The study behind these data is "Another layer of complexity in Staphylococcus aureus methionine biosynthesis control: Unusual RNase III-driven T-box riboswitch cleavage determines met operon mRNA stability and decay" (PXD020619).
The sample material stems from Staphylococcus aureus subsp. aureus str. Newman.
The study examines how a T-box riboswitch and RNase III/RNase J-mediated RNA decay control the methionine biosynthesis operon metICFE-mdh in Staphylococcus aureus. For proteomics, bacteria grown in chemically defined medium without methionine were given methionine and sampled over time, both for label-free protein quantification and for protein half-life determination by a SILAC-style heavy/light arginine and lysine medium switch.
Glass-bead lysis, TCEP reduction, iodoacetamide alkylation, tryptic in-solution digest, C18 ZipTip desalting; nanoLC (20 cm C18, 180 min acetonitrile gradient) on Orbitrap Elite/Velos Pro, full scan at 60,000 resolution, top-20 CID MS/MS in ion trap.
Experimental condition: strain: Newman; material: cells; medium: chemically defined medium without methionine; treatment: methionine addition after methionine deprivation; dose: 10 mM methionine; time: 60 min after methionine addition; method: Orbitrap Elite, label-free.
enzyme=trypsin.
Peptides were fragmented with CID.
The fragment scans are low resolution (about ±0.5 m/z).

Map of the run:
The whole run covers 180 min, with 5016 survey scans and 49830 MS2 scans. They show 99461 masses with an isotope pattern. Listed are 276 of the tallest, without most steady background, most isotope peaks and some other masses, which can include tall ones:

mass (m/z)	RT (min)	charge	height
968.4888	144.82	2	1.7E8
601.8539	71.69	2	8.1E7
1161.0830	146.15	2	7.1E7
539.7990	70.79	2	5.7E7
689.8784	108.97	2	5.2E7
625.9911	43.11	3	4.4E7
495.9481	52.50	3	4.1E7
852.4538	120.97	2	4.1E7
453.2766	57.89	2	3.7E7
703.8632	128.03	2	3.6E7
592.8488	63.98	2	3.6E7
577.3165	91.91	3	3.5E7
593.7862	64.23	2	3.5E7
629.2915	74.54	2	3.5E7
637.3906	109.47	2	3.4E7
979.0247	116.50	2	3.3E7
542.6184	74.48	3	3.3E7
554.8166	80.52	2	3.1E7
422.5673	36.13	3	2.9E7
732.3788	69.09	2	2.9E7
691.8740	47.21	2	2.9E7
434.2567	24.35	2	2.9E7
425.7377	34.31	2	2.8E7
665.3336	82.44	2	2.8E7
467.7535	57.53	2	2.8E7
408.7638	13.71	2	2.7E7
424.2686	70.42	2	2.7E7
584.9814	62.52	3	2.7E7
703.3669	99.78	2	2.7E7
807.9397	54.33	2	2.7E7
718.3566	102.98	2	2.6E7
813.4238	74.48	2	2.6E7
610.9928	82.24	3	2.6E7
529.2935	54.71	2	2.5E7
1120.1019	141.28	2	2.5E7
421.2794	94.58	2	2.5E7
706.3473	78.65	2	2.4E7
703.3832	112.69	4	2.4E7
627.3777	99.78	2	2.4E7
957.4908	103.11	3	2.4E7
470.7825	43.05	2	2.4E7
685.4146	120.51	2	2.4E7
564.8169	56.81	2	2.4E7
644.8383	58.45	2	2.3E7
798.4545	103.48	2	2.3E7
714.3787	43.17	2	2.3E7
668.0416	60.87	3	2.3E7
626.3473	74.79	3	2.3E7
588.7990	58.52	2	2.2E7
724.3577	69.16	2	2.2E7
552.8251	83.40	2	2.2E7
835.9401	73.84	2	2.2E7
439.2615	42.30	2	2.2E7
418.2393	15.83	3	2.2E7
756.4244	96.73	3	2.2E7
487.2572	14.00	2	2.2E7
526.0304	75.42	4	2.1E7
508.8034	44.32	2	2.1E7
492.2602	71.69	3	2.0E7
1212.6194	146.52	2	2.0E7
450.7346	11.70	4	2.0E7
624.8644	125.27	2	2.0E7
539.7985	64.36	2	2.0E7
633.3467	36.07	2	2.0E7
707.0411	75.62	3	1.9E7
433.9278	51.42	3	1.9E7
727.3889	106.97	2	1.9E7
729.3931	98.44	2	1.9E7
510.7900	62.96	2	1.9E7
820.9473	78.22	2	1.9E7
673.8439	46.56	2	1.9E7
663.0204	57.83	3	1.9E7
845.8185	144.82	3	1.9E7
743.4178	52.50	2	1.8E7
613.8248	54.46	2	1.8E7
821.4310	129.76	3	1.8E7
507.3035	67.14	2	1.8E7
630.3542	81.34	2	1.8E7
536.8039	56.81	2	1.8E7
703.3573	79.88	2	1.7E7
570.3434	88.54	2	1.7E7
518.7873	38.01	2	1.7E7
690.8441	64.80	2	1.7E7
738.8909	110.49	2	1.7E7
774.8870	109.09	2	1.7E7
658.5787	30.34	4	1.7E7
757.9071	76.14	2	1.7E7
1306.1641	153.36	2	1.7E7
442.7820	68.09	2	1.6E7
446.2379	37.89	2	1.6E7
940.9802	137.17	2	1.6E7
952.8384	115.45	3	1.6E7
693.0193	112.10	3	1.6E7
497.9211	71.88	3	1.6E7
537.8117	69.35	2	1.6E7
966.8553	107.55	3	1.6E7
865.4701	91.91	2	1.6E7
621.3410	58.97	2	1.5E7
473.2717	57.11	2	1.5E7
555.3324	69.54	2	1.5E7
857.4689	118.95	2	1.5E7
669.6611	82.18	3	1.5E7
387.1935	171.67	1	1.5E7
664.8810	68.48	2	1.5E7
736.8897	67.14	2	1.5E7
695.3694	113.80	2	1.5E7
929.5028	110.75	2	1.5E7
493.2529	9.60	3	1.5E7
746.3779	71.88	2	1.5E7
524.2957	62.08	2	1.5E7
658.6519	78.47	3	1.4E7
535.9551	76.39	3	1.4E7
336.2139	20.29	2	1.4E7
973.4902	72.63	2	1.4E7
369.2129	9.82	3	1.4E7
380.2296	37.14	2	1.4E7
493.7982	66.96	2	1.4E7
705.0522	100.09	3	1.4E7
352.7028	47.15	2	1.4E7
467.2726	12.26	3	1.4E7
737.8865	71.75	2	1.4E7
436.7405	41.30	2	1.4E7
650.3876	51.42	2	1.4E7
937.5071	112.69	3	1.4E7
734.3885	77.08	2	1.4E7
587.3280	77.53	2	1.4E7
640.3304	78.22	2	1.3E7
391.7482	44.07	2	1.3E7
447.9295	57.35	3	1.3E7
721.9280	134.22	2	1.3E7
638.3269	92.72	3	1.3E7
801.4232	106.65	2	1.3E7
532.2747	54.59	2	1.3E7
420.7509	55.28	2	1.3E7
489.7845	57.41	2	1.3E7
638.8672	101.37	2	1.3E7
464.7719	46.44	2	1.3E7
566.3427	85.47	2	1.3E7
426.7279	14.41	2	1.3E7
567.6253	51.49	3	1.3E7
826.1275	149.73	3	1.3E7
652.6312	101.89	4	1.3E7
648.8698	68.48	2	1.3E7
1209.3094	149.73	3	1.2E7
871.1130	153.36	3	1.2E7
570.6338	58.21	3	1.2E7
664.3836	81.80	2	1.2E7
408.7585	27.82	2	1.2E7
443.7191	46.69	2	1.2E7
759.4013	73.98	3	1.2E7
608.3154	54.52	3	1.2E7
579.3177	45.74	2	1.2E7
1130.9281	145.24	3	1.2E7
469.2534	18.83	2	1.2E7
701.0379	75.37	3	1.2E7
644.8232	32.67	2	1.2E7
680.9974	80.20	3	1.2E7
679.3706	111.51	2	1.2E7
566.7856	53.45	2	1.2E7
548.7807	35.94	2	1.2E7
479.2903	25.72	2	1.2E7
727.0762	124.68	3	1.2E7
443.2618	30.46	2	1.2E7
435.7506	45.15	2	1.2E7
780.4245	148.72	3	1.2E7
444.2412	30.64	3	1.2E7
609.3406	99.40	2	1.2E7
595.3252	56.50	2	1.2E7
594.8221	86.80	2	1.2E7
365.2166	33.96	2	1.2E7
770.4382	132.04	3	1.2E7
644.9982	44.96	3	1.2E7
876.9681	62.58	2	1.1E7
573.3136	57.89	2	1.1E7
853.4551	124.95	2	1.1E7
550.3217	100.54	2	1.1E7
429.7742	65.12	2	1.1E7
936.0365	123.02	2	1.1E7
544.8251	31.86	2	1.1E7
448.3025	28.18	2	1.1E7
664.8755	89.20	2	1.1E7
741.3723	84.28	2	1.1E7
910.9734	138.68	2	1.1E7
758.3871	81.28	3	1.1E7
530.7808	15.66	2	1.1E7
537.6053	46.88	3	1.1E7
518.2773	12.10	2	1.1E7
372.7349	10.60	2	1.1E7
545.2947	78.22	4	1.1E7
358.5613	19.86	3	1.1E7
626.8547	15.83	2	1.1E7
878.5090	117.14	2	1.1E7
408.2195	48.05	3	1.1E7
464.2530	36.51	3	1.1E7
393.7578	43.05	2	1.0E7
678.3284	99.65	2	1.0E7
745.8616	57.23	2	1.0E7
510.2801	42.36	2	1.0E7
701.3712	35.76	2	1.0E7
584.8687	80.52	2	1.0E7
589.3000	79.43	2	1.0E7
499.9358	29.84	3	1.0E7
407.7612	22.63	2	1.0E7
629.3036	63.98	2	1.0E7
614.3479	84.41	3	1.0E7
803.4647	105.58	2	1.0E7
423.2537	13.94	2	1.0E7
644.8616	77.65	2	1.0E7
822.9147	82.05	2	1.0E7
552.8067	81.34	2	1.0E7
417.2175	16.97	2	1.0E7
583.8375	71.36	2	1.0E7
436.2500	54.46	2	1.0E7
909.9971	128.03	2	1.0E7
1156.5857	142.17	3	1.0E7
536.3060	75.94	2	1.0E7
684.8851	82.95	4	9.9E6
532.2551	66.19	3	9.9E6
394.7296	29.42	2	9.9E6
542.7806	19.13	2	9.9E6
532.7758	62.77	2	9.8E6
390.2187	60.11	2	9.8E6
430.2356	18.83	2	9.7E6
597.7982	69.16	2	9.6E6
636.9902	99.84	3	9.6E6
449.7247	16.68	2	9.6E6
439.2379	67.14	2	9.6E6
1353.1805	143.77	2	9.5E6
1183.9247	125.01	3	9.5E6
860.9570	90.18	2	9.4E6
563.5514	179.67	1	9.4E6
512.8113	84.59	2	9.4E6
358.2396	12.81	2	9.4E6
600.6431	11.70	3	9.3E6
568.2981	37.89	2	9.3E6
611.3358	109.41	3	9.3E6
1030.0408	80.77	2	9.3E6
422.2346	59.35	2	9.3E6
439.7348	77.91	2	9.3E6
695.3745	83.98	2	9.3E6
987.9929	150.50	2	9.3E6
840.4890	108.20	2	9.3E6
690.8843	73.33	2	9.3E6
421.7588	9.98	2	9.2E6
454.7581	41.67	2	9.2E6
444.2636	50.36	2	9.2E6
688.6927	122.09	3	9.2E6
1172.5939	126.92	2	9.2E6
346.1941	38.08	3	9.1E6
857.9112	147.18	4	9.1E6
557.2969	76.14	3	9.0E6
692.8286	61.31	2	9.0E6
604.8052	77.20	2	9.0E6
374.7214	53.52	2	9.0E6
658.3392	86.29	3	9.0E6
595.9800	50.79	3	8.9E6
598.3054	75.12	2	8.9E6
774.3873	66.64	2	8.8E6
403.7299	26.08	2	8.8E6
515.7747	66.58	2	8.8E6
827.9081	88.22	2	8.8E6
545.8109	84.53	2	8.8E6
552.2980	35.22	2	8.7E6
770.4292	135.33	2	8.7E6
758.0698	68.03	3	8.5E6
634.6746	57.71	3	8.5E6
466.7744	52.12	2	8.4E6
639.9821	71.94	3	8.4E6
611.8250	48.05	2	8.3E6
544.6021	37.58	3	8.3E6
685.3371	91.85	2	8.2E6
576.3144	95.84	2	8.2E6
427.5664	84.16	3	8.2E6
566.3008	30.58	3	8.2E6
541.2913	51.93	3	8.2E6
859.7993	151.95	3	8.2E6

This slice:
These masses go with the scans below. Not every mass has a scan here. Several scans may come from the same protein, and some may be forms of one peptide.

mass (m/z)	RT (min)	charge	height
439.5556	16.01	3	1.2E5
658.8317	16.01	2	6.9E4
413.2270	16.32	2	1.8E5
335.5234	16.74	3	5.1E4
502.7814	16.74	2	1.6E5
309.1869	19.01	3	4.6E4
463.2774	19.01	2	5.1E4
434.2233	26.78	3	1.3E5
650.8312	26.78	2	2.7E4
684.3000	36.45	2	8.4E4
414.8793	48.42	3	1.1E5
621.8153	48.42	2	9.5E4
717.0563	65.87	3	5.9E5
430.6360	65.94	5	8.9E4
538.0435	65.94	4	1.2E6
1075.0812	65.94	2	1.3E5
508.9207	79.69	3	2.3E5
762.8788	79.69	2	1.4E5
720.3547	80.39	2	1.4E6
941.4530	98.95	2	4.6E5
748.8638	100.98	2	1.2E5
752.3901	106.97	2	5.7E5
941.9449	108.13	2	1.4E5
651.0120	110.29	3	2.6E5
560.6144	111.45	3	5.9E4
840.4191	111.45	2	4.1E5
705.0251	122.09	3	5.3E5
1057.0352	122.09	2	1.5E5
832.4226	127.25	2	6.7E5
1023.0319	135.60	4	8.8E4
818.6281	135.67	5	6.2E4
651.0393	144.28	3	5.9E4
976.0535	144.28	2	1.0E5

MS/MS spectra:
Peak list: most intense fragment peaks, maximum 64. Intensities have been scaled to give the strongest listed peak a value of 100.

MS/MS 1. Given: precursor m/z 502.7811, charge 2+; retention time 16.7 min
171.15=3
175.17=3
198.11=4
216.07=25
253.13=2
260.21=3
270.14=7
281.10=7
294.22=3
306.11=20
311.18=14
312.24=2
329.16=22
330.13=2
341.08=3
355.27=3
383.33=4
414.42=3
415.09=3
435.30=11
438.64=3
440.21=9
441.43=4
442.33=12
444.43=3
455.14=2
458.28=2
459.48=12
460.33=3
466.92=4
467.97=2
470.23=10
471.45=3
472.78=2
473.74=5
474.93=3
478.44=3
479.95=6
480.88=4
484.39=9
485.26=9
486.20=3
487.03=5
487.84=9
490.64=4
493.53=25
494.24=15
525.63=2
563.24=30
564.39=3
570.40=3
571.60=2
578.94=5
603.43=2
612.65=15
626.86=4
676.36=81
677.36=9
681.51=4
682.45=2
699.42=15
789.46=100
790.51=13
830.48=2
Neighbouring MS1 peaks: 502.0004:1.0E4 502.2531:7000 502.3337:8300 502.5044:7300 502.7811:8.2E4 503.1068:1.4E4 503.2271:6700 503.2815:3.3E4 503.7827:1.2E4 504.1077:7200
Labelled peaks: 175.17 [y1 +R], 306.11 [y2 +M], 435.30 [y3 +E], 563.24 [y4 +Q], 676.36 [y5 +I], 789.46 [y6 +I], 459.48 [y7++ +K], 216.07 [b2 +SK], 329.16 [b3 +I], 442.33 [b4 +I], 570.40 [b5 +Q], 699.42 [b6 +E], 830.48 [b7 +M], 198.11 [b2-H2O], 311.18 [b3-H2O], 564.39 [y4 M+1], 677.36 [y5 M+1], 790.51 [y6 M+1]
Assignment: SKIIQEMR [99%]
Protein: Lysine--tRNA ligase (lysS, P67609)

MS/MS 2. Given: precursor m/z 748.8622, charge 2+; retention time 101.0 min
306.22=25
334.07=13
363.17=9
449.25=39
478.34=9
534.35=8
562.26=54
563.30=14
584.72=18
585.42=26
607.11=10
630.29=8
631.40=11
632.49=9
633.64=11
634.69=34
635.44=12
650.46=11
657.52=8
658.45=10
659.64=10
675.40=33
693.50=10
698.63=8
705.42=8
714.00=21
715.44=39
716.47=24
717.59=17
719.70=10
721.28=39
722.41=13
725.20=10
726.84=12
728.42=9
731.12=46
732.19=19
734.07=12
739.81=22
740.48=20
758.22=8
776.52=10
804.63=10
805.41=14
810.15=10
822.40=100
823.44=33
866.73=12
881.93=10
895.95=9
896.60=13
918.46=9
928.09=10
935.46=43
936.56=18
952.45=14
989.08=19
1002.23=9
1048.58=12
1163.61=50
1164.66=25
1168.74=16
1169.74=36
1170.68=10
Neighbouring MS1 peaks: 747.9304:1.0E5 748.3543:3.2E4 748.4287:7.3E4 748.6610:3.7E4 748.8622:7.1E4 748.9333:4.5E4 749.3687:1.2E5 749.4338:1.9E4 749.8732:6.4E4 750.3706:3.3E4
Labelled peaks: 363.17 [y3 +STR], 478.34 [y4 +D], 721.28 [y6 +NE], 822.40 [y7 +T], 935.46 [y8 +I], 1048.58 [y9 +L], 1163.61 [y10 +D], 334.07 [b2 +(cam)-YL], 449.25 [b3 +D], 562.26 [b4 +L], 675.40 [b5 +I], 776.52 [b6 +T], 805.41 [y7-NH3], 918.46 [y8-NH3], 306.22 [a2], 534.35 [a4], 739.81 [precursor-H2O++], 563.30 [b4 M+1], 722.41 [y6 M+1], 823.44 [y7 M+1], 936.56 [y8 M+1], 1164.66 [y10 M+1]
Assignment: (cam)-YLDLITNEDSTR [65%]
Protein: Lysine--tRNA ligase (lysS, P67609), if the peptide is right

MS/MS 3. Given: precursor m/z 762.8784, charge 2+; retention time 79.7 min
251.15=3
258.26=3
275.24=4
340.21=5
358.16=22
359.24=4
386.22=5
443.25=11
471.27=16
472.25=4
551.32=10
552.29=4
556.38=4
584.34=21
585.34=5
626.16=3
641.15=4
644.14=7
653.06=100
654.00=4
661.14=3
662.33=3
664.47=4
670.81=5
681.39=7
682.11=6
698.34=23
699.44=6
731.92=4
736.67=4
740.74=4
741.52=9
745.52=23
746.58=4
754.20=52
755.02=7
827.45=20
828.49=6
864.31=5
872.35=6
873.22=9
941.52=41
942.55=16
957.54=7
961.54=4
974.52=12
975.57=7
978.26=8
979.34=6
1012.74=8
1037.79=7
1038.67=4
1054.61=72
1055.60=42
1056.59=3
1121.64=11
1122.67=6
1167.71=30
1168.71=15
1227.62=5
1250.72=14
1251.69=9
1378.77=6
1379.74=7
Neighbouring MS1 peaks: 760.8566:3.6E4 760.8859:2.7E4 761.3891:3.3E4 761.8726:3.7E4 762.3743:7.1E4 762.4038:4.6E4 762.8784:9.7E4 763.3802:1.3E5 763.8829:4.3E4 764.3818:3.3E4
Labelled peaks: 275.24 [y2 +QK], 551.32 [y4 +FE], 941.52 [y7 +NEF], 1054.61 [y8 +L], 1167.71 [y9 +I], 653.06 [y10++ +H], 358.16 [b3 +YGH], 471.27 [b4 +I], 584.34 [b5 +L], 974.52 [b8 +NEF], 1121.64 [b9 +F], 1250.72 [b10 +E], 1378.77 [b11 +Q], 258.26 [y2-NH3], 386.22 [y3-H2O], 340.21 [b3-H2O], 957.54 [b8-NH3], 443.25 [a4], 556.38 [a5], 698.34 [y5 or b6], 827.45 [y6 or b7], 754.20 [precursor-H2O++], 359.24 [b3 M+1], 472.25 [b4 M+1], 552.29 [y4 M+1], 585.34 [b5 M+1], 942.55 [y7 M+1], 975.57 [b8 M+1], 1055.60 [y8 M+1], 1122.67 [b9 M+1], 1168.71 [y9 M+1], 1251.69 [b10 M+1]
Assignment: YGHILNEFFEQK [99%]
Protein: Lysine--tRNA ligase (lysS, P67609)

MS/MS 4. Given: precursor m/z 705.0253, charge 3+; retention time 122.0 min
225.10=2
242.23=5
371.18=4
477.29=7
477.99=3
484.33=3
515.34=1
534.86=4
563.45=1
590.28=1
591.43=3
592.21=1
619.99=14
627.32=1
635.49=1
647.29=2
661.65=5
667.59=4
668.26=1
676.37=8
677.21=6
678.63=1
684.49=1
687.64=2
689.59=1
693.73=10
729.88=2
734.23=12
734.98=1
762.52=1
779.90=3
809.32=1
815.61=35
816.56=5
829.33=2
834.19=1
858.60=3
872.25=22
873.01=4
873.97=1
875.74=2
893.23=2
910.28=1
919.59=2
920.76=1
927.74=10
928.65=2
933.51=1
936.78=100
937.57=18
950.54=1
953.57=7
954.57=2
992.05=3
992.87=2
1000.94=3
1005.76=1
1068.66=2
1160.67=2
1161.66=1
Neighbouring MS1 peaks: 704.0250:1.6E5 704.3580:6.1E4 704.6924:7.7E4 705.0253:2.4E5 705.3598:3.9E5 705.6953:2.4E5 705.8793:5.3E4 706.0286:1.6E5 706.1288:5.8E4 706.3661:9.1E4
Labelled peaks: 953.57 [y8], 477.29 [y8++], 534.86 [y9++ +D], 591.43 [y10++ +I], 619.99 [y11++ +G], 676.37 [y12++ +L], 734.23 [y13++ +D], 815.61 [y14++ +Y], 872.25 [y15++ +L], 936.78 [y16++ +E], 1000.94 [y17++ +Q], 242.23 [b2 +LQ], 371.18 [b3 +E], 484.33 [b4 +L], 647.29 [b5 +Y], 875.74 [b7 +DL], 1160.67 [b10 +GID], 927.74 [y16-H2O++], 858.60 [b7-NH3], 693.73 [b12-H2O++], 954.57 [y8 M+1], 1161.66 [b10 M+1]
Assignment: LQELYDLGIDPFGSKFDR [99%]
Protein: Lysine--tRNA ligase (lysS, P67609)

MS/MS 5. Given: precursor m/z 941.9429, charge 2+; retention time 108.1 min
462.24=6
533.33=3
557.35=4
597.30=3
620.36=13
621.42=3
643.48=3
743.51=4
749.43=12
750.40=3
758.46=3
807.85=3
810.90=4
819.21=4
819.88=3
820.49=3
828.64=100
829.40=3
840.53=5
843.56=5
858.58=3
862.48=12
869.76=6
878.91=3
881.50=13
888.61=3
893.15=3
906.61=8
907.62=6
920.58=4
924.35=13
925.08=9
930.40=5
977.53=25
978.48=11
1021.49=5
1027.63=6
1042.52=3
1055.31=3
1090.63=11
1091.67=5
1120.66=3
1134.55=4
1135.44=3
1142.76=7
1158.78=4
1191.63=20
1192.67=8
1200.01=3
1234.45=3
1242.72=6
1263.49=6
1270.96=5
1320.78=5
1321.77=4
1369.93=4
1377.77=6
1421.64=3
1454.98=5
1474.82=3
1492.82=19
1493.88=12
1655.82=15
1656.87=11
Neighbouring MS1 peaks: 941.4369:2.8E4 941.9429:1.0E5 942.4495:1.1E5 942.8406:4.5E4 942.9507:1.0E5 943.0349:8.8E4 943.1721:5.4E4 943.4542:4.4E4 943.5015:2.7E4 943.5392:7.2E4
Labelled peaks: 462.24 [y3 +WTR], 533.33 [y4 +A], 620.36 [y5 +S], 749.43 [y6 +E], 862.48 [y7 +L], 977.53 [y8 +D], 1090.63 [y9 +I], 1191.63 [y10 +T], 1320.78 [y11 +E], 1377.77 [y12 +G], 1492.82 [y13 +N(deam)], 1655.82 [y14 +Y], 828.64 [y14++], 906.61 [b8], 1021.49 [b9 +D], 1134.55 [b10 +L], 1263.49 [b11 +E], 1421.64 [b13 +SA], 1474.82 [y13-H2O], 888.61 [b8-H2O], 621.42 [y5 M+1], 750.40 [y6 M+1], 907.62 [b8 M+1], 978.48 [y8 M+1], 1091.67 [y9 M+1], 1135.44 [b10 M+1], 1192.67 [y10 M+1], 1321.77 [y11 M+1], 1493.88 [y13 M+1], 1656.87 [y14 M+1]
Assignment: VQYN(deam)GETIDLESAWTR [98%]
Protein: Lysine--tRNA ligase (lysS, P67609)

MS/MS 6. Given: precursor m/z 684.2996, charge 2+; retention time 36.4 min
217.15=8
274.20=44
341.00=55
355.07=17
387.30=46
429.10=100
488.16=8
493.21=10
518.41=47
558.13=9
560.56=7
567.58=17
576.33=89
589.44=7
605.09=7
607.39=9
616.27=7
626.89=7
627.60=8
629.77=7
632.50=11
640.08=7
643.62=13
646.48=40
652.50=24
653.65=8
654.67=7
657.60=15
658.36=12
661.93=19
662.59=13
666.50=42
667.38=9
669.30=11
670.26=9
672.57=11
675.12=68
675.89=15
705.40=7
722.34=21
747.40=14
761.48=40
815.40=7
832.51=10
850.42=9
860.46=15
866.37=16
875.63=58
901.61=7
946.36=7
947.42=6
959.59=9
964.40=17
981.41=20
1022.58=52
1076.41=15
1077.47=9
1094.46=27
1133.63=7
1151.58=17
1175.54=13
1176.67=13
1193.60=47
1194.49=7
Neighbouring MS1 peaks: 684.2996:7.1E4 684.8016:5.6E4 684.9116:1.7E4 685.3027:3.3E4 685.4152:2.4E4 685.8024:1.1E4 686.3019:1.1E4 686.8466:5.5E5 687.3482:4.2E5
Labelled peaks: 274.20 [y2 +VR], 387.30 [y3 +L], 518.41 [y4 +M], 646.48 [y5 +Q], 761.48 [y6 +D], 875.63 [y7 +N], 1022.58 [y8 +M(ox)], 1151.58 [y9 +E], 576.33 [y9++], 217.15 [b2 +SE], 493.21 [b4 +EM(ox)], 607.39 [b5 +N], 722.34 [b6 +D], 850.42 [b7 +Q], 981.41 [b8 +M], 1094.46 [b9 +L], 1193.60 [b10 +V], 1133.63 [y9-H2O], 705.40 [b6-NH3], 964.40 [b8-NH3], 1076.41 [b9-H2O], 1175.54 [b10-H2O], 675.12 [precursor-H2O++], 1194.49 [b10 M+1]
Assignment: SEEM(ox)NDQMLVR [99%]
Protein: Lysine--tRNA ligase (lysS, P67609)

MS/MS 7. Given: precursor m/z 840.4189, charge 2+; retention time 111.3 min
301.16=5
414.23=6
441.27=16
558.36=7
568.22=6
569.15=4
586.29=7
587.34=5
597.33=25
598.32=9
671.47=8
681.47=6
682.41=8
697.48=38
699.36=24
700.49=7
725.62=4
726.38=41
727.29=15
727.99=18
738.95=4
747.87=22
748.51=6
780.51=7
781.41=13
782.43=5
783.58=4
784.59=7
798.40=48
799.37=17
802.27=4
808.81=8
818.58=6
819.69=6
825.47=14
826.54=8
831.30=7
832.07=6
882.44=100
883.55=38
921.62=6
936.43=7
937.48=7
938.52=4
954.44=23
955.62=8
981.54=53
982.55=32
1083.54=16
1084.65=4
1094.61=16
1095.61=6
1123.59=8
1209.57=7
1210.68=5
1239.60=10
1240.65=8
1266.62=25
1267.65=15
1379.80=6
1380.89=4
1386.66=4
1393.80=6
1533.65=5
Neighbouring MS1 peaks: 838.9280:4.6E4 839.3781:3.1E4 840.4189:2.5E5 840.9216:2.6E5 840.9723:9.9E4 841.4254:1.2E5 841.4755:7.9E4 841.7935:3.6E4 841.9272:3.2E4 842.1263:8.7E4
Labelled peaks: 441.27 [y3 +M(ox)FK], 597.33 [y5 +GV], 726.38 [y6 +E], 825.47 [y7 +V], 882.44 [y8 +G], 981.54 [y9 +V], 1094.61 [y10 +I], 1209.57 [y11 +D], 1266.62 [y12 +G], 1379.80 [y13 +L], 747.87 [y14++ +D], 301.16 [b3 +NAD], 414.23 [b4 +L], 586.29 [b6 +GD], 699.36 [b7 +I], 798.40 [b8 +V], 954.44 [b10 +GV], 1083.54 [b11 +E], 1239.60 [b13 +GV], 1386.66 [b14 +M(ox)], 1533.65 [b15 +F], 568.22 [b6-H2O], 682.41 [b7-NH3], 780.51 [b8-H2O], 781.41 [b8-NH3], 936.43 [b10-H2O], 1123.59 [b12-NH3], 558.36 [a6], 671.47 [a7], 598.32 [y5 M+1], 700.49 [b7 M+1], 727.29 [y6 M+1], 782.43 [b8-NH3 M+1], 799.37 [b8 M+1], 826.54 [y7 M+1], 883.55 [y8 M+1], 955.62 [b10 M+1], 982.55 [y9 M+1], 1084.65 [b11 M+1], 1095.61 [y10 M+1], 1210.68 [y11 M+1], 1240.65 [b13 M+1], 1267.65 [y12 M+1], 1380.89 [y13 M+1]
Assignment: NADLGDIVGVEGVM(ox)FK [99%]
Protein: Lysine--tRNA ligase (lysS, P67609)

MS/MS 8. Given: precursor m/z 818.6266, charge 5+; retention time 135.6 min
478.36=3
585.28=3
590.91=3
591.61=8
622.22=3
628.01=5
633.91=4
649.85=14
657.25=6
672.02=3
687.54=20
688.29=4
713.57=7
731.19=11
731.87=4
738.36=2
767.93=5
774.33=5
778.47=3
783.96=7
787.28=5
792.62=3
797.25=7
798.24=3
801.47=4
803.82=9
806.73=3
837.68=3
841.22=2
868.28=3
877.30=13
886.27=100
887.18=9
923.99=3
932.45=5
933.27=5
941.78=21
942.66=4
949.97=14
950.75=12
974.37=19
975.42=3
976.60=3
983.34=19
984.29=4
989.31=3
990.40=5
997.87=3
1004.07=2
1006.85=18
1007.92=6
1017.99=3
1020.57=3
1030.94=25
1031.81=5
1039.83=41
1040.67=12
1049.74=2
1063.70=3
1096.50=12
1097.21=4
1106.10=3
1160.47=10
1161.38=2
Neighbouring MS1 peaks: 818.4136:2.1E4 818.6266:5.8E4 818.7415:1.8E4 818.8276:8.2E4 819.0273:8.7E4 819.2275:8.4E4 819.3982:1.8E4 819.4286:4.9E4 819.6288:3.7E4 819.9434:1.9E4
Labelled peaks: 886.27 [y16++], 949.97 [y17++ +Q], 1006.85 [y18++ +I], 974.37 [b8], 803.82 [b13++], 983.34 [b16++ +EET], 1039.83 [b17++ +L], 1096.50 [b18++ +I], 731.19 [b18+++], 1160.47 [b19++ +Q], 1030.94 [b17-H2O++ or b17-NH3++], 975.42 [b8 M+1]
Assignment: YGHILNEFFEQKVEETLIQPTFIYGHPTEISPLAK [90%]
Protein: Lysine--tRNA ligase (lysS, P67609)

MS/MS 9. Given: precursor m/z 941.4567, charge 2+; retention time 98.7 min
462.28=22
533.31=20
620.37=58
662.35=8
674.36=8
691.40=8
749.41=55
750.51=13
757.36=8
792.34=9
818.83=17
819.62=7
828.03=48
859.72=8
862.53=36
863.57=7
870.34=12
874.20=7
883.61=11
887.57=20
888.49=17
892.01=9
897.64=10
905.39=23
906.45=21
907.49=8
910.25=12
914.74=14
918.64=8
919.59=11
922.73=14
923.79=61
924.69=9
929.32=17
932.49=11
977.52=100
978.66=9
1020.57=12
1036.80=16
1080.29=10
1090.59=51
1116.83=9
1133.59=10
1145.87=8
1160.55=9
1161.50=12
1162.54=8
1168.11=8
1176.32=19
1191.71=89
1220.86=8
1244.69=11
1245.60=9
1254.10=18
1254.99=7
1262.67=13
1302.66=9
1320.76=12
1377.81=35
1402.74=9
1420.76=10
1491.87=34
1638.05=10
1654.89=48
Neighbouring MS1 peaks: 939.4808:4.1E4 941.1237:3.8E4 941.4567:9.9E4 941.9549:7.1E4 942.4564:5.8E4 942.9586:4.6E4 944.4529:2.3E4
Against scan 5, this peptide measures about 0.97 Da lighter. The peaks in common include scan 5's y5, y6, y7, y8, y9, y10, y11 and y12.
Labelled peaks: 462.28 [y3 +WTR], 533.31 [y4 +A], 620.37 [y5 +S], 749.41 [y6 +E], 862.53 [y7 +L], 977.52 [y8 +D], 1090.59 [y9 +I], 1191.71 [y10 +T], 1320.76 [y11 +E], 1377.81 [y12 +G], 1491.87 [y13 +N], 1654.89 [y14 +Y], 828.03 [y14++], 892.01 [y15++ +Q], 691.40 [b6], 792.34 [b7 +T], 905.39 [b8 +I], 1020.57 [b9 +D], 1133.59 [b10 +L], 1262.67 [b11 +E], 1420.76 [b13 +SA], 1302.66 [y11-H2O], 674.36 [b6-NH3], 887.57 [b8-H2O], 1244.69 [b11-H2O], 1402.74 [b13-H2O], 932.49 [precursor-H2O++], 750.51 [y6 M+1], 863.57 [y7 M+1], 978.66 [y8 M+1]
Assignment: VQYNGETIDLESAWTR [99%]
Protein: Lysine--tRNA ligase (lysS, P67609)

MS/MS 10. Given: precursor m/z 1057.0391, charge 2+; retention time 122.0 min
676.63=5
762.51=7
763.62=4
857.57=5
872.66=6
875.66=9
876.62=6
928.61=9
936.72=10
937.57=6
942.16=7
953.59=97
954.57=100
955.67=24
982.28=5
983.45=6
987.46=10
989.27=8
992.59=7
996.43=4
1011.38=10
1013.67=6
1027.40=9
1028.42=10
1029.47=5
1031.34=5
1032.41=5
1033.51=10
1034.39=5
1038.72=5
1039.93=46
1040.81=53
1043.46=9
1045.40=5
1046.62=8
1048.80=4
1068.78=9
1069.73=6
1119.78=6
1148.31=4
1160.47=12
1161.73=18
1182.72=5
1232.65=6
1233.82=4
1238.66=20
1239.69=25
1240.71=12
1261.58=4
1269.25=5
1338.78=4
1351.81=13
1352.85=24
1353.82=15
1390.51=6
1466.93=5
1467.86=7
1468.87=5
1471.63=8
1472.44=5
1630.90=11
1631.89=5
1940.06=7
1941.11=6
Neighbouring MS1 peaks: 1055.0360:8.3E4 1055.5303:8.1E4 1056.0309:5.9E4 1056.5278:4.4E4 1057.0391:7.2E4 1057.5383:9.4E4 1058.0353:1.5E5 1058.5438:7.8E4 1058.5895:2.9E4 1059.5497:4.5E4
Same neutral mass as scan 4, at another charge and at about the same time. Recurring here: that scan's b7, b10, y8, y12++ and y16++.
Labelled peaks: 953.59 [y8], 1068.78 [y9 +D], 1238.66 [y11 +GI], 1351.81 [y12 +L], 676.63 [y12++], 1466.93 [y13 +D], 936.72 [y16++ +ELY], 762.51 [b6], 875.66 [b7 +L], 1160.47 [b10 +GID], 857.57 [b7-H2O], 1239.69 [b11-H2O], 763.62 [b6 M+1], 876.62 [b7 M+1], 1069.73 [y9 M+1]
Assignment: LQELYDLGIDPFGSKFDR [90%]
Protein: Lysine--tRNA ligase (lysS, P67609)

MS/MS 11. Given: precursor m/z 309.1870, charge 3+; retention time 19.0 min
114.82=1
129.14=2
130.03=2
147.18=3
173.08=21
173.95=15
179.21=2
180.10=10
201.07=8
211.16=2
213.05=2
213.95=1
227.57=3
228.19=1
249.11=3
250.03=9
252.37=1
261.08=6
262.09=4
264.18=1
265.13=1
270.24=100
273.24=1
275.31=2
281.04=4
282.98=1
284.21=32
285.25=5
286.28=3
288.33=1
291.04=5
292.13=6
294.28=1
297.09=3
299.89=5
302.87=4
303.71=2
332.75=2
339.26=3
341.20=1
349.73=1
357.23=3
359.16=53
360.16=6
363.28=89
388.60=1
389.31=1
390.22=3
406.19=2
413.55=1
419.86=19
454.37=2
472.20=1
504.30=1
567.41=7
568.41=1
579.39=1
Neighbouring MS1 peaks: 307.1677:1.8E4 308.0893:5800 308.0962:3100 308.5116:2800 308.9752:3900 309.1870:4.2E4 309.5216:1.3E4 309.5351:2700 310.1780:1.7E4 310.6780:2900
Labelled peaks: 147.18 [y1 +K], 359.16 [y3 +PD], 180.10 [y3++], 363.28 [y6++ +RPL], 419.86 [y7++ +L], 201.07 [b2 +SL], 357.23 [b3 +R], 567.41 [b5 +PL], 284.21 [b5++], 390.22 [b7++ +PD], 130.03 [y1-NH3], 339.26 [b3-H2O], 173.08 [a2], 360.16 [y3 M+1], 568.41 [b5 M+1]
Assignment: SLRPLPDK [99%]
Protein: Lysine--tRNA ligase (lysS, P67609)

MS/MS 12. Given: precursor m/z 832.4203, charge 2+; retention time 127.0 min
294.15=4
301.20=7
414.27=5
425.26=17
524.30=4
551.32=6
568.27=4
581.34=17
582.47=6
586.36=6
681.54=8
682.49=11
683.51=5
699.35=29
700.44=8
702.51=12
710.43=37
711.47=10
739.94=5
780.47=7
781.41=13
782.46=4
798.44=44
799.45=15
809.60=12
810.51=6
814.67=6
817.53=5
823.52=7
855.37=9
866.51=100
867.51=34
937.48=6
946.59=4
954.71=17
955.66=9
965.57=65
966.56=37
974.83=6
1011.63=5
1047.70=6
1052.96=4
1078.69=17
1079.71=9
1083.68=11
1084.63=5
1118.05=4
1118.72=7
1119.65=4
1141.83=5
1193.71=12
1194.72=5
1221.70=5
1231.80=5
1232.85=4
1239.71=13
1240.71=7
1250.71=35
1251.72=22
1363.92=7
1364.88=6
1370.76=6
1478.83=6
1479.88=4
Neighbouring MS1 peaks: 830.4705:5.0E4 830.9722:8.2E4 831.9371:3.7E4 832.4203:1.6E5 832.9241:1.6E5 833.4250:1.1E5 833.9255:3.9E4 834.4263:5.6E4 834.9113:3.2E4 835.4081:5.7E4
Relative to scan 7, this peptide measures about 16.00 Da lighter. The peaks in common include that scan's b3, b4, b6, b7, b8, b10, b11 and b13. Shifted by that mass: scan 7's b14 to 1370.76, y3 to 425.26, y5 to 581.34, y6 to 710.43, y7 to 809.60.
Labelled peaks: 294.15 [y2 +FK], 425.26 [y3 +M], 524.30 [y4 +V], 581.34 [y5 +G], 710.43 [y6 +E], 809.60 [y7 +V], 866.51 [y8 +G], 965.57 [y9 +V], 1078.69 [y10 +I], 1193.71 [y11 +D], 1250.71 [y12 +G], 1363.92 [y13 +L], 1478.83 [y14 +D], 739.94 [y14++], 301.20 [b3 +NAD], 414.27 [b4 +L], 586.36 [b6 +GD], 699.35 [b7 +I], 798.44 [b8 +V], 855.37 [b9 +G], 954.71 [b10 +V], 1083.68 [b11 +E], 1239.71 [b13 +GV], 1370.76 [b14 +M], 568.27 [b6-H2O], 780.47 [b8-H2O], 781.41 [b8-NH3], 937.48 [b10-NH3], 1221.70 [b13-H2O], 682.49 [y13++ or b7-NH3], 823.52 [precursor-H2O++], 582.47 [y5 M+1], 700.44 [b7 M+1], 711.47 [y6 M+1], 782.46 [b8-NH3 M+1], 799.45 [b8 M+1], 810.51 [y7 M+1], 867.51 [y8 M+1], 955.66 [b10 M+1], 966.56 [y9 M+1], 1079.71 [y10 M+1], 1084.63 [b11 M+1], 1194.72 [y11 M+1], 1240.71 [b13 M+1], 1251.72 [y12 M+1], 1364.88 [y13 M+1], 1479.88 [y14 M+1]
Assignment: NADLGDIVGVEGVMFK [99%]
Protein: Lysine--tRNA ligase (lysS, P67609)

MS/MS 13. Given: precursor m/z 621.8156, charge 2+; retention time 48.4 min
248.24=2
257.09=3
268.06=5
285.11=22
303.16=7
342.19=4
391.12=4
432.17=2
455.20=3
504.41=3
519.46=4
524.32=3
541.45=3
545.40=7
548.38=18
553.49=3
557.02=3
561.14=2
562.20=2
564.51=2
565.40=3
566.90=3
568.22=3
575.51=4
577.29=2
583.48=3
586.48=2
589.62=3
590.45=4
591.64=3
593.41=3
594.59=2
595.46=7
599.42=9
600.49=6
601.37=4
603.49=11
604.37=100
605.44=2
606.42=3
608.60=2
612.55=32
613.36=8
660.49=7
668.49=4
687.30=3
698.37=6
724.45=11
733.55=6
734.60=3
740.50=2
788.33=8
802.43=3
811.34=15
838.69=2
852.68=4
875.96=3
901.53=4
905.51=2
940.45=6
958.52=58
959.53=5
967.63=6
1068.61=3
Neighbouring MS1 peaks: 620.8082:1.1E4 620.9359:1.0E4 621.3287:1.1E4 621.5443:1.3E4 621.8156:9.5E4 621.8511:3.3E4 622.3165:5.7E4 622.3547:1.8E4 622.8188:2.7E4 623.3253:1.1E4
Labelled peaks: 303.16 [y2 +QR], 432.17 [y3 +E], 545.40 [y4 +I], 788.33 [y6 +QD], 901.53 [y7 +L], 958.52 [y8 +G], 548.38 [y9++ +H], 285.11 [b2 +FH], 342.19 [b3 +G], 455.20 [b4 +L], 698.37 [b6 +QD], 811.34 [b7 +I], 1068.61 [b9 +EQ], 565.40 [b5-H2O], 257.09 [a2], 612.55 [precursor-H2O++], 959.53 [y8 M+1]
Assignment: FHGLQDIEQR [99%]
Protein: Lysine--tRNA ligase (lysS, P67609)

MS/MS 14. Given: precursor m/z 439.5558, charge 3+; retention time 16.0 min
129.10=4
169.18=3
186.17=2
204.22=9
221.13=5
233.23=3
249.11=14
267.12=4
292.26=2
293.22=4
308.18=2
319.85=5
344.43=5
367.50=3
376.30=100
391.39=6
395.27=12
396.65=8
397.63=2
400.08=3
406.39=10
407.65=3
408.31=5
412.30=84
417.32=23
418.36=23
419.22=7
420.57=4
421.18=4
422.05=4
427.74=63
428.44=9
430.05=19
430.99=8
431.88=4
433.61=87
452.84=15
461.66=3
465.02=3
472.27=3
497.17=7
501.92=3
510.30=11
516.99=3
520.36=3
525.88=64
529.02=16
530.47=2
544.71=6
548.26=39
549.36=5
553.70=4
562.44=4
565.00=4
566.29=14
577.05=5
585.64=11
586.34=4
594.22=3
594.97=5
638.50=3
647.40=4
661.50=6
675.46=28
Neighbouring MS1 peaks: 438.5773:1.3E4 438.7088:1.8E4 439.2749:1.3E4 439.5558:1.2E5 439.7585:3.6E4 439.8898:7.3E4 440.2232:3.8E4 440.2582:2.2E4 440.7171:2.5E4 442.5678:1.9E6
Labelled peaks: 395.27 [y3 +TM(ox)K], 510.30 [y4 +D], 638.50 [y5 +K], 376.30 [y6++ +I], 525.88 [y9++ +GIE], 267.12 [b2 +EH], 566.29 [b5 +GIE], 249.11 [b2-H2O], 548.26 [b5-H2O], 452.84 [b8-H2O++], 585.64 [b10++ or y10-H2O++], 433.61 [precursor-H2O+++], 549.36 [b5-H2O M+1]
Assignment: EHGIEIKDTM(ox)K [99%]
Protein: Lysine--tRNA ligase (lysS, P67609)

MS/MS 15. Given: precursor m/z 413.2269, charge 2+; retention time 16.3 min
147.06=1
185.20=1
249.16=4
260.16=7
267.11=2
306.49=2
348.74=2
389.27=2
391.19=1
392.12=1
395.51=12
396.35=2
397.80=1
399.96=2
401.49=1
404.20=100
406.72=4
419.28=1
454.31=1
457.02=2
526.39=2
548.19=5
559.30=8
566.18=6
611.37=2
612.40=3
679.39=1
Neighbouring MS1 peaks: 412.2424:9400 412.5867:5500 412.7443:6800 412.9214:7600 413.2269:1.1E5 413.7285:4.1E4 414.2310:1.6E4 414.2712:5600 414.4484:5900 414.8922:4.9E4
Labelled peaks: 260.16 [y2 +IK], 559.30 [y5 +GIE], 267.11 [b2 +EH], 566.18 [b5 +GIE], 249.16 [b2-H2O], 548.19 [b5-H2O], 404.20 [precursor-H2O++]
Assignment: EHGIEIK [98%]
Protein: Lysine--tRNA ligase (lysS, P67609)

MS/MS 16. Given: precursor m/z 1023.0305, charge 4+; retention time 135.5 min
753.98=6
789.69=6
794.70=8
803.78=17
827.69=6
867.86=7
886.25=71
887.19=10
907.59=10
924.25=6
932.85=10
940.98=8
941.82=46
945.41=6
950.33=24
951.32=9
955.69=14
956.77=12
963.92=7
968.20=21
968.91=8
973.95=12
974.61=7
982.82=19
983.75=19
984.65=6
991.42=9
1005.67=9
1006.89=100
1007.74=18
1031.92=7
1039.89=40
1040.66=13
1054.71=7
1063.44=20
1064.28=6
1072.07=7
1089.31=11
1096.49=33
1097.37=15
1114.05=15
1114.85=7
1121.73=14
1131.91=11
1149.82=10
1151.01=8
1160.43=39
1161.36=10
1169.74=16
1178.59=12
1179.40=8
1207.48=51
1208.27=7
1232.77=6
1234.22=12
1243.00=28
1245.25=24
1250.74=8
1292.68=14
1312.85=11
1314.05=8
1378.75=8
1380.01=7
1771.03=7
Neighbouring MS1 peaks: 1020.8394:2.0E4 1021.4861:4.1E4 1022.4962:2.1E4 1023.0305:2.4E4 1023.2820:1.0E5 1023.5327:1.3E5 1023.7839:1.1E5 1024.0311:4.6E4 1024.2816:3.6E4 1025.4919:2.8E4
Same neutral mass as scan 8, in a different charge state and at about the same time. Shared peaks include that scan's b8, b13++, b17++, b18++, b19++, y16++, y17++ and y18++.
Labelled peaks: 955.69 [y9], 1149.82 [y11 +GH], 1312.85 [y12 +Y], 1771.03 [y16], 886.25 [y16++], 950.33 [y17++ +Q], 1006.89 [y18++ +I], 1063.44 [y19++ +L], 1114.05 [y20++ +T], 1178.59 [y21++ +E], 1243.00 [y22++ +E], 1292.68 [y23++ +V], 974.61 [b8], 1121.73 [b9 +F], 1378.75 [b11 +EQ], 753.98 [b12++ +K], 803.78 [b13++ +V], 867.86 [b14++ +E], 932.85 [b15++ +E], 1039.89 [b17++ +TL], 1096.49 [b18++ +I], 1160.43 [b19++ +Q], 1151.01 [y11 M+1]
Assignment: YGHILNEFFEQKVEETLIQPTFIYGHPTEISPLAK [99%]
Protein: Lysine--tRNA ligase (lysS, P67609)

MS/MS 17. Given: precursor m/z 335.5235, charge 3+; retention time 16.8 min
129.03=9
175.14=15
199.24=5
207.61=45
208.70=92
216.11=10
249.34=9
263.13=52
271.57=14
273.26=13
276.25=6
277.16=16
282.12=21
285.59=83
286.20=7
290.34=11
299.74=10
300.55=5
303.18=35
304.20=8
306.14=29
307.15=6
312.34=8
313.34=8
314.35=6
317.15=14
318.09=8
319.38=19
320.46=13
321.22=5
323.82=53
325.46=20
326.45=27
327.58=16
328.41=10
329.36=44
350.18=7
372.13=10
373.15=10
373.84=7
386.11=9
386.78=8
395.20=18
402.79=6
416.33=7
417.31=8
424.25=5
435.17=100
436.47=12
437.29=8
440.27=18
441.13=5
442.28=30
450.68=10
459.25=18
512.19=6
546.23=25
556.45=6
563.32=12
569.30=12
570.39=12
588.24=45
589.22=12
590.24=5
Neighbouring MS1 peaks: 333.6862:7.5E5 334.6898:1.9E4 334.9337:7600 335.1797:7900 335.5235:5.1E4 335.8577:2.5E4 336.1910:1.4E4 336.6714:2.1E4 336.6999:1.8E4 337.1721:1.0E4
The same neutral mass as scan 1, in a different charge state and at about the same time. Recurring here: that scan's b2, b4, y1, y2, y3, y4 and y7++.
Labelled peaks: 175.14 [y1 +R], 306.14 [y2 +M], 435.17 [y3 +E], 563.32 [y4 +Q], 282.12 [y4++], 395.20 [y6++ +II], 459.25 [y7++ +K], 216.11 [b2 +SK], 442.28 [b4 +II], 285.59 [b5++ +Q], 350.18 [b6++ +E], 424.25 [b4-H2O]
Assignment: SKIIQEMR [99%]
Protein: Lysine--tRNA ligase (lysS, P67609)

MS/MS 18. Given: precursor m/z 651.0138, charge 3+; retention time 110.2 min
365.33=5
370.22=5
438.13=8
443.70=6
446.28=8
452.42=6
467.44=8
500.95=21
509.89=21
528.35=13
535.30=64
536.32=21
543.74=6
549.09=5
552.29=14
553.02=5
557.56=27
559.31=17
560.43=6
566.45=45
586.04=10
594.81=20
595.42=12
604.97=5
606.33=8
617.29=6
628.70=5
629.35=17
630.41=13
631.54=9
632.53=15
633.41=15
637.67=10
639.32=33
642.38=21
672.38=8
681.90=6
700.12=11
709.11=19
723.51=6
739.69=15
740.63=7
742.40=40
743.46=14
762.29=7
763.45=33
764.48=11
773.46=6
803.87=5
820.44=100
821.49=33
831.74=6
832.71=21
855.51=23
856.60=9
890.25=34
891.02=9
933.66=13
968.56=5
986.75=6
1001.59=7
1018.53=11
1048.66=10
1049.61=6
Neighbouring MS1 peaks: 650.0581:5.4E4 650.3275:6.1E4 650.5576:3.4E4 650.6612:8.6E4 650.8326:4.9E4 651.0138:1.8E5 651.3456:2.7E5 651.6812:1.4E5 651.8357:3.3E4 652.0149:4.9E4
Labelled peaks: 438.13 [y4], 535.30 [y5 +P], 763.45 [y7 +ID], 820.44 [y8 +G], 933.66 [y9 +L], 467.44 [y9++], 1048.66 [y10 +D], 606.33 [y11++ +Y], 370.22 [b3 +QKL], 452.42 [b7++], 1018.53 [b8 +D], 509.89 [b8++], 566.45 [b9++ +L], 594.81 [b10++ +G], 709.11 [b12++ +ID], 723.51 [b6-NH3], 500.95 [b8-H2O++], 557.56 [b9-H2O++], 586.04 [b10-H2O++], 642.38 [b11-H2O++], 700.12 [b12-H2O++], 536.32 [y5 M+1], 764.48 [y7 M+1], 821.49 [y8 M+1], 1049.61 [y10 M+1]
Assignment: QKLQELYDLGIDPFGSK [99%]
Protein: Lysine--tRNA ligase (lysS, P67609)

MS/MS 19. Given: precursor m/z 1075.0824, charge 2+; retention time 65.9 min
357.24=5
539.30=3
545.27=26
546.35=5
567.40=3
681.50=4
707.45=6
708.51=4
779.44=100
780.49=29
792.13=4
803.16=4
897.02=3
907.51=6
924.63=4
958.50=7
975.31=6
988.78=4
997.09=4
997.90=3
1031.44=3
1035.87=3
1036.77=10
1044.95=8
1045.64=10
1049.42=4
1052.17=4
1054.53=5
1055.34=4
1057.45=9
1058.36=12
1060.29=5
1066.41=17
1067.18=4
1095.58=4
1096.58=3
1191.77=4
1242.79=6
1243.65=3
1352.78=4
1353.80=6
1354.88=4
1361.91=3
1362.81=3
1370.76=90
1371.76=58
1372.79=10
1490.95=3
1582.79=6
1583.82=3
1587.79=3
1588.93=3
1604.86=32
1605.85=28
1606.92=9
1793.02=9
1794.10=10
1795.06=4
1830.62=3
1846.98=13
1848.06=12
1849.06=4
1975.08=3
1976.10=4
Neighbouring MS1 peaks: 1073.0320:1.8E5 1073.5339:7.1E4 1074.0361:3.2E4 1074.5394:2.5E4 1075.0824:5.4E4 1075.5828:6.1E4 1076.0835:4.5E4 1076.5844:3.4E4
Against scan 13, this peptide measures about 906.53 Da heavier. Shared peaks include that scan's y4 and y8. Shifted by that mass: scan 13's b2 to 1191.77 (b10 here), b4 to 1361.91 (b12 here), b6 to 1604.86 (b14 here), b9 to 1975.08 (b17 here).
Labelled peaks: 545.27 [y4], 958.50 [y8], 1095.58 [y9 +H], 1370.76 [y11 +KF], 1582.79 [y13 +PD], 792.13 [y13++], 1793.02 [y15 +PL], 897.02 [y15++], 357.24 [b3 +SLR], 567.40 [b5 +PL], 779.44 [b7 +PD], 907.51 [b8 +K], 1054.53 [b9 +F], 1191.77 [b10 +H], 1361.91 [b12 +GL], 1604.86 [b14 +QD], 1846.98 [b16 +IE], 1975.08 [b17 +Q], 1352.78 [y11-H2O], 1353.80 [y11-NH3], 1587.79 [b14-NH3], 1066.41 [precursor-H2O++], 546.35 [y4 M+1], 780.49 [b7 M+1], 1096.58 [y9 M+1], 1354.88 [y11-NH3 M+1], 1362.81 [b12 M+1], 1371.76 [y11 M+1], 1583.82 [y13 M+1], 1588.93 [b14-NH3 M+1], 1605.85 [b14 M+1], 1794.10 [y15 M+1], 1848.06 [b16 M+1]
Assignment: SLRPLPDKFHGLQDIEQR [99%]
Protein: Lysine--tRNA ligase (lysS, P67609)

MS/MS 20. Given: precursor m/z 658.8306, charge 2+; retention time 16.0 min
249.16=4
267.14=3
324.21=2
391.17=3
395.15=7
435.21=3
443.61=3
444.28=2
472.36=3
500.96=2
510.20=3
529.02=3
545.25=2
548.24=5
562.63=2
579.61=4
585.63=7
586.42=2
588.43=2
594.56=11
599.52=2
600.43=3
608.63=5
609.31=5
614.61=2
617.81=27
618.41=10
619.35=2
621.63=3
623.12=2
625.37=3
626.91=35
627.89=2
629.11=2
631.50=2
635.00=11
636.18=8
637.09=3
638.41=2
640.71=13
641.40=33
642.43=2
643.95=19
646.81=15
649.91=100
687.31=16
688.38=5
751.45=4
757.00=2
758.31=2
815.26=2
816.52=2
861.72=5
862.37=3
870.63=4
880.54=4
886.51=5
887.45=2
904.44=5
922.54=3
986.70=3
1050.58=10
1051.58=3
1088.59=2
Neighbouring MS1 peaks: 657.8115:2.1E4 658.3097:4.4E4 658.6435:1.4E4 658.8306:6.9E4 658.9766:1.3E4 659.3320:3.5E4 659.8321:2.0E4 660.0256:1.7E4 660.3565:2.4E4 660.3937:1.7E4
Same neutral mass as scan 14, at another charge and at about the same time. Recurring here: that scan's b2, y3, y4 and y5.
Labelled peaks: 395.15 [y3 +TM(ox)K], 510.20 [y4 +D], 638.41 [y5 +K], 751.45 [y6 +I], 880.54 [y7 +E], 1050.58 [y9 +GI], 594.56 [y10++ +H], 267.14 [b2 +EH], 922.54 [b8], 862.37 [y7-H2O], 249.16 [b2-H2O], 548.24 [b5-H2O], 904.44 [b8-H2O], 649.91 [precursor-H2O++], 1051.58 [y9 M+1]
Assignment: EHGIEIKDTM(ox)K [99%]
Protein: Lysine--tRNA ligase (lysS, P67609)

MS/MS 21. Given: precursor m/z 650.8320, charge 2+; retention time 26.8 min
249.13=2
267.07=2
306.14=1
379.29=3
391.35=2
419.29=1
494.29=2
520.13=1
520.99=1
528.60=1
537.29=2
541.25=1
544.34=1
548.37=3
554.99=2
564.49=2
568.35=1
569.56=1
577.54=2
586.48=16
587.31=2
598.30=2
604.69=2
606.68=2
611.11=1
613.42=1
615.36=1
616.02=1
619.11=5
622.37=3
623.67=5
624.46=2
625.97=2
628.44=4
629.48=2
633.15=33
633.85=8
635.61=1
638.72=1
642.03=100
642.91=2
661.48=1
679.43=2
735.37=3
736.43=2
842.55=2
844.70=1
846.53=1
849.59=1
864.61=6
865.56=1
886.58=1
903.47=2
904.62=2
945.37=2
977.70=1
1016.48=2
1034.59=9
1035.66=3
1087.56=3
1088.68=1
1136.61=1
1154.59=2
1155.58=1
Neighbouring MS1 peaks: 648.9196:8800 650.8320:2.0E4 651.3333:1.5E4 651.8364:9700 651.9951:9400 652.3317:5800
Relative to scan 14, this peptide measures about 16.00 Da lighter. Recurring here: that scan's b2. Moved by the same mass: that scan's y3 to 379.29, y5 to 622.37.
Labelled peaks: 379.29 [y3 +TMK], 622.37 [y5 +KD], 735.37 [y6 +I], 864.61 [y7 +E], 1034.59 [y9 +GI], 586.48 [y10++ +H], 267.07 [b2 +EH], 548.37 [b5-H2O], 904.62 [b8-H2O], 642.03 [precursor-H2O++], 736.43 [y6 M+1], 865.56 [y7 M+1], 1035.66 [y9 M+1]
Assignment: EHGIEIKDTMK [99%]
Protein: Lysine--tRNA ligase (lysS, P67609)

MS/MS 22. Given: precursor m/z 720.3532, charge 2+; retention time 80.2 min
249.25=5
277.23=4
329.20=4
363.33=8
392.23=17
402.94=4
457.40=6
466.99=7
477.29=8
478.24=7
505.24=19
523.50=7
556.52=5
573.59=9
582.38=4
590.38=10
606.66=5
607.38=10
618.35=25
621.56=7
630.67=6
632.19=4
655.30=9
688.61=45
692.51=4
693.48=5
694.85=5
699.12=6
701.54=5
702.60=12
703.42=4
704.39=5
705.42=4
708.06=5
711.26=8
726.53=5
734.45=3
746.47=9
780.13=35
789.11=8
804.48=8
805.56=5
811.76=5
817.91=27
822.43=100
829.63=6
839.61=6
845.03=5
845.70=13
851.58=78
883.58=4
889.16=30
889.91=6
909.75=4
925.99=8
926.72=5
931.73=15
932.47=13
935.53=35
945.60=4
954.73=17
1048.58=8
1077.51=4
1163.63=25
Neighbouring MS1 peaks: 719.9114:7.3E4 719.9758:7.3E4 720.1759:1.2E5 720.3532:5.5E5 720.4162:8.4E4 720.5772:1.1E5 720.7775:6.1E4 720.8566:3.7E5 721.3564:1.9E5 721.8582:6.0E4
Labelled peaks: 363.33 [y3 +STR], 478.24 [y4 +D], 607.38 [y5 +E], 822.43 [y7 +TN], 935.53 [y8 +I], 1048.58 [y9 +L], 1163.63 [y10 +D], 582.38 [y10++], 277.23 [b2 +YL], 392.23 [b3 +D], 505.24 [b4 +L], 618.35 [b5 +I], 1077.51 [b9], 704.39 [y6-NH3], 804.48 [y7-H2O], 701.54 [b6-H2O], 945.60 [b8-NH3], 249.25 [a2], 477.29 [a4], 590.38 [a5], 711.26 [precursor-H2O++]
Assignment: YLDLITNEDSTR [99%]
Protein: Lysine--tRNA ligase (lysS, P67609)

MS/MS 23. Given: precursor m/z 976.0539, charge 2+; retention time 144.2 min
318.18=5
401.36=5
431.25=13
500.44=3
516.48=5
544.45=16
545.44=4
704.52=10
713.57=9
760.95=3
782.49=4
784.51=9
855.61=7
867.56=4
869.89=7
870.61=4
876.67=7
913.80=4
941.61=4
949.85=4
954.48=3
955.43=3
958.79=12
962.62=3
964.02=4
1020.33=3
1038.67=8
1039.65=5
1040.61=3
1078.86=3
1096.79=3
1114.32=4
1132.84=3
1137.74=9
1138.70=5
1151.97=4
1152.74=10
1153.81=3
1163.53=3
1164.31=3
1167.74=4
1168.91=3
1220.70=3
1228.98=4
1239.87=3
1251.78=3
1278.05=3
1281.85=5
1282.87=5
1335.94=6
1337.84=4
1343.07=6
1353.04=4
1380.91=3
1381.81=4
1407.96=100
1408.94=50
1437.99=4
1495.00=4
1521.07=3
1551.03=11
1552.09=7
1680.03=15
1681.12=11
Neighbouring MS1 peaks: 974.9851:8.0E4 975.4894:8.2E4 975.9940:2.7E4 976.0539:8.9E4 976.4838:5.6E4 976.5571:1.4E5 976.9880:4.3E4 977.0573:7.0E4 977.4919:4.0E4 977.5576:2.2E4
Labelled peaks: 401.36 [y3 +EPR], 500.44 [y4 +V], 713.57 [y6 +NV], 784.51 [y7 +A], 855.61 [y8 +A], 1407.96 [y13], 704.52 [y13++], 1521.07 [y14 +I], 318.18 [b3 +AFV], 431.25 [b4 +L], 544.45 [b5 +I], 1096.79 [b10], 1167.74 [b11 +A], 1551.03 [b15], 1680.03 [b16 +E], 1078.86 [b10-H2O], 1335.94 [b13-NH3], 516.48 [a5], 545.44 [b5 M+1], 1168.91 [b11 M+1], 1408.94 [y13 M+1], 1552.09 [b15 M+1], 1681.12 [b16 M+1]
Assignment: AFVLIPLNDIAANVVEPR [99%]
Protein: 2-amino-4-hydroxy-6-hydroxymethyldihydropteridine diphosphokinase (folK, A0A0H3K760)

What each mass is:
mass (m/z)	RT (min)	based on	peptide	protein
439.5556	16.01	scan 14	EHGIEIKDTM(ox)K	lysS
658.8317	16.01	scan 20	EHGIEIKDTM(ox)K	lysS
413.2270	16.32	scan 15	EHGIEIK	lysS
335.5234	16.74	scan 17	SKIIQEMR	lysS
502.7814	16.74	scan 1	SKIIQEMR	lysS
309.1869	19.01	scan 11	SLRPLPDK	lysS
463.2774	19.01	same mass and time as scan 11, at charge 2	SLRPLPDK	lysS
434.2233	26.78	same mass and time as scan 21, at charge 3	EHGIEIKDTMK	lysS
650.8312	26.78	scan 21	EHGIEIKDTMK	lysS
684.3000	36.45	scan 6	SEEM(ox)NDQMLVR	lysS
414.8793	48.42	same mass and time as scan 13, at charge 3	FHGLQDIEQR	lysS
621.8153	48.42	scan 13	FHGLQDIEQR	lysS
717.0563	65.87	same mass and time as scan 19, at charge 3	SLRPLPDKFHGLQDIEQR	lysS
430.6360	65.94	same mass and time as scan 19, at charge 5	SLRPLPDKFHGLQDIEQR	lysS
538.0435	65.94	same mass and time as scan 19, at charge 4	SLRPLPDKFHGLQDIEQR	lysS
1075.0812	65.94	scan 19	SLRPLPDKFHGLQDIEQR	lysS
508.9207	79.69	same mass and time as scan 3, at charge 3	YGHILNEFFEQK	lysS
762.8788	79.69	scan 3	YGHILNEFFEQK	lysS
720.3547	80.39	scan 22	YLDLITNEDSTR	lysS
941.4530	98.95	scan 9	VQYNGETIDLESAWTR	lysS
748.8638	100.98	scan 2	(cam)-YLDLITNEDSTR (uncertain)	lysS, if the peptide is right
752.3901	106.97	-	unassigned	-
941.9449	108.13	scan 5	VQYN(deam)GETIDLESAWTR	lysS
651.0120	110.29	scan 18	QKLQELYDLGIDPFGSK	lysS
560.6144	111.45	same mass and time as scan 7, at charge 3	NADLGDIVGVEGVM(ox)FK	lysS
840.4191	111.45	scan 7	NADLGDIVGVEGVM(ox)FK	lysS
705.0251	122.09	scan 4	LQELYDLGIDPFGSKFDR	lysS
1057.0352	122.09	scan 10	LQELYDLGIDPFGSKFDR	lysS
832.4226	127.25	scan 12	NADLGDIVGVEGVMFK	lysS
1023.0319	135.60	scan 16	YGHILNEFFEQKVEETLIQPTFIYGHPTEISPLAK	lysS
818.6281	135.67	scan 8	YGHILNEFFEQKVEETLIQPTFIYGHPTEISPLAK	lysS
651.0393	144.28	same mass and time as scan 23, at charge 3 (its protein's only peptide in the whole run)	AFVLIPLNDIAANVVEPR	folK (rests on one peptide)
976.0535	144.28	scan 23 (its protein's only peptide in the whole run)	AFVLIPLNDIAANVVEPR	folK (rests on one peptide)

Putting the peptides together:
- Scans 1, 3, 4, 5, 6, 7, 8, 9, 10, 11, 12, 13, 14, 15, 16, 17, 18, 19, 20, 21 and 22: 14 peptides of Lysine--tRNA ligase (lysS, P67609). These scans cover residues 2-12, 14-33, 107-122, 141-158, 163-174, 180-187, 303-318 and 348-393 of its 495 residues. Scan 2 may belong here too.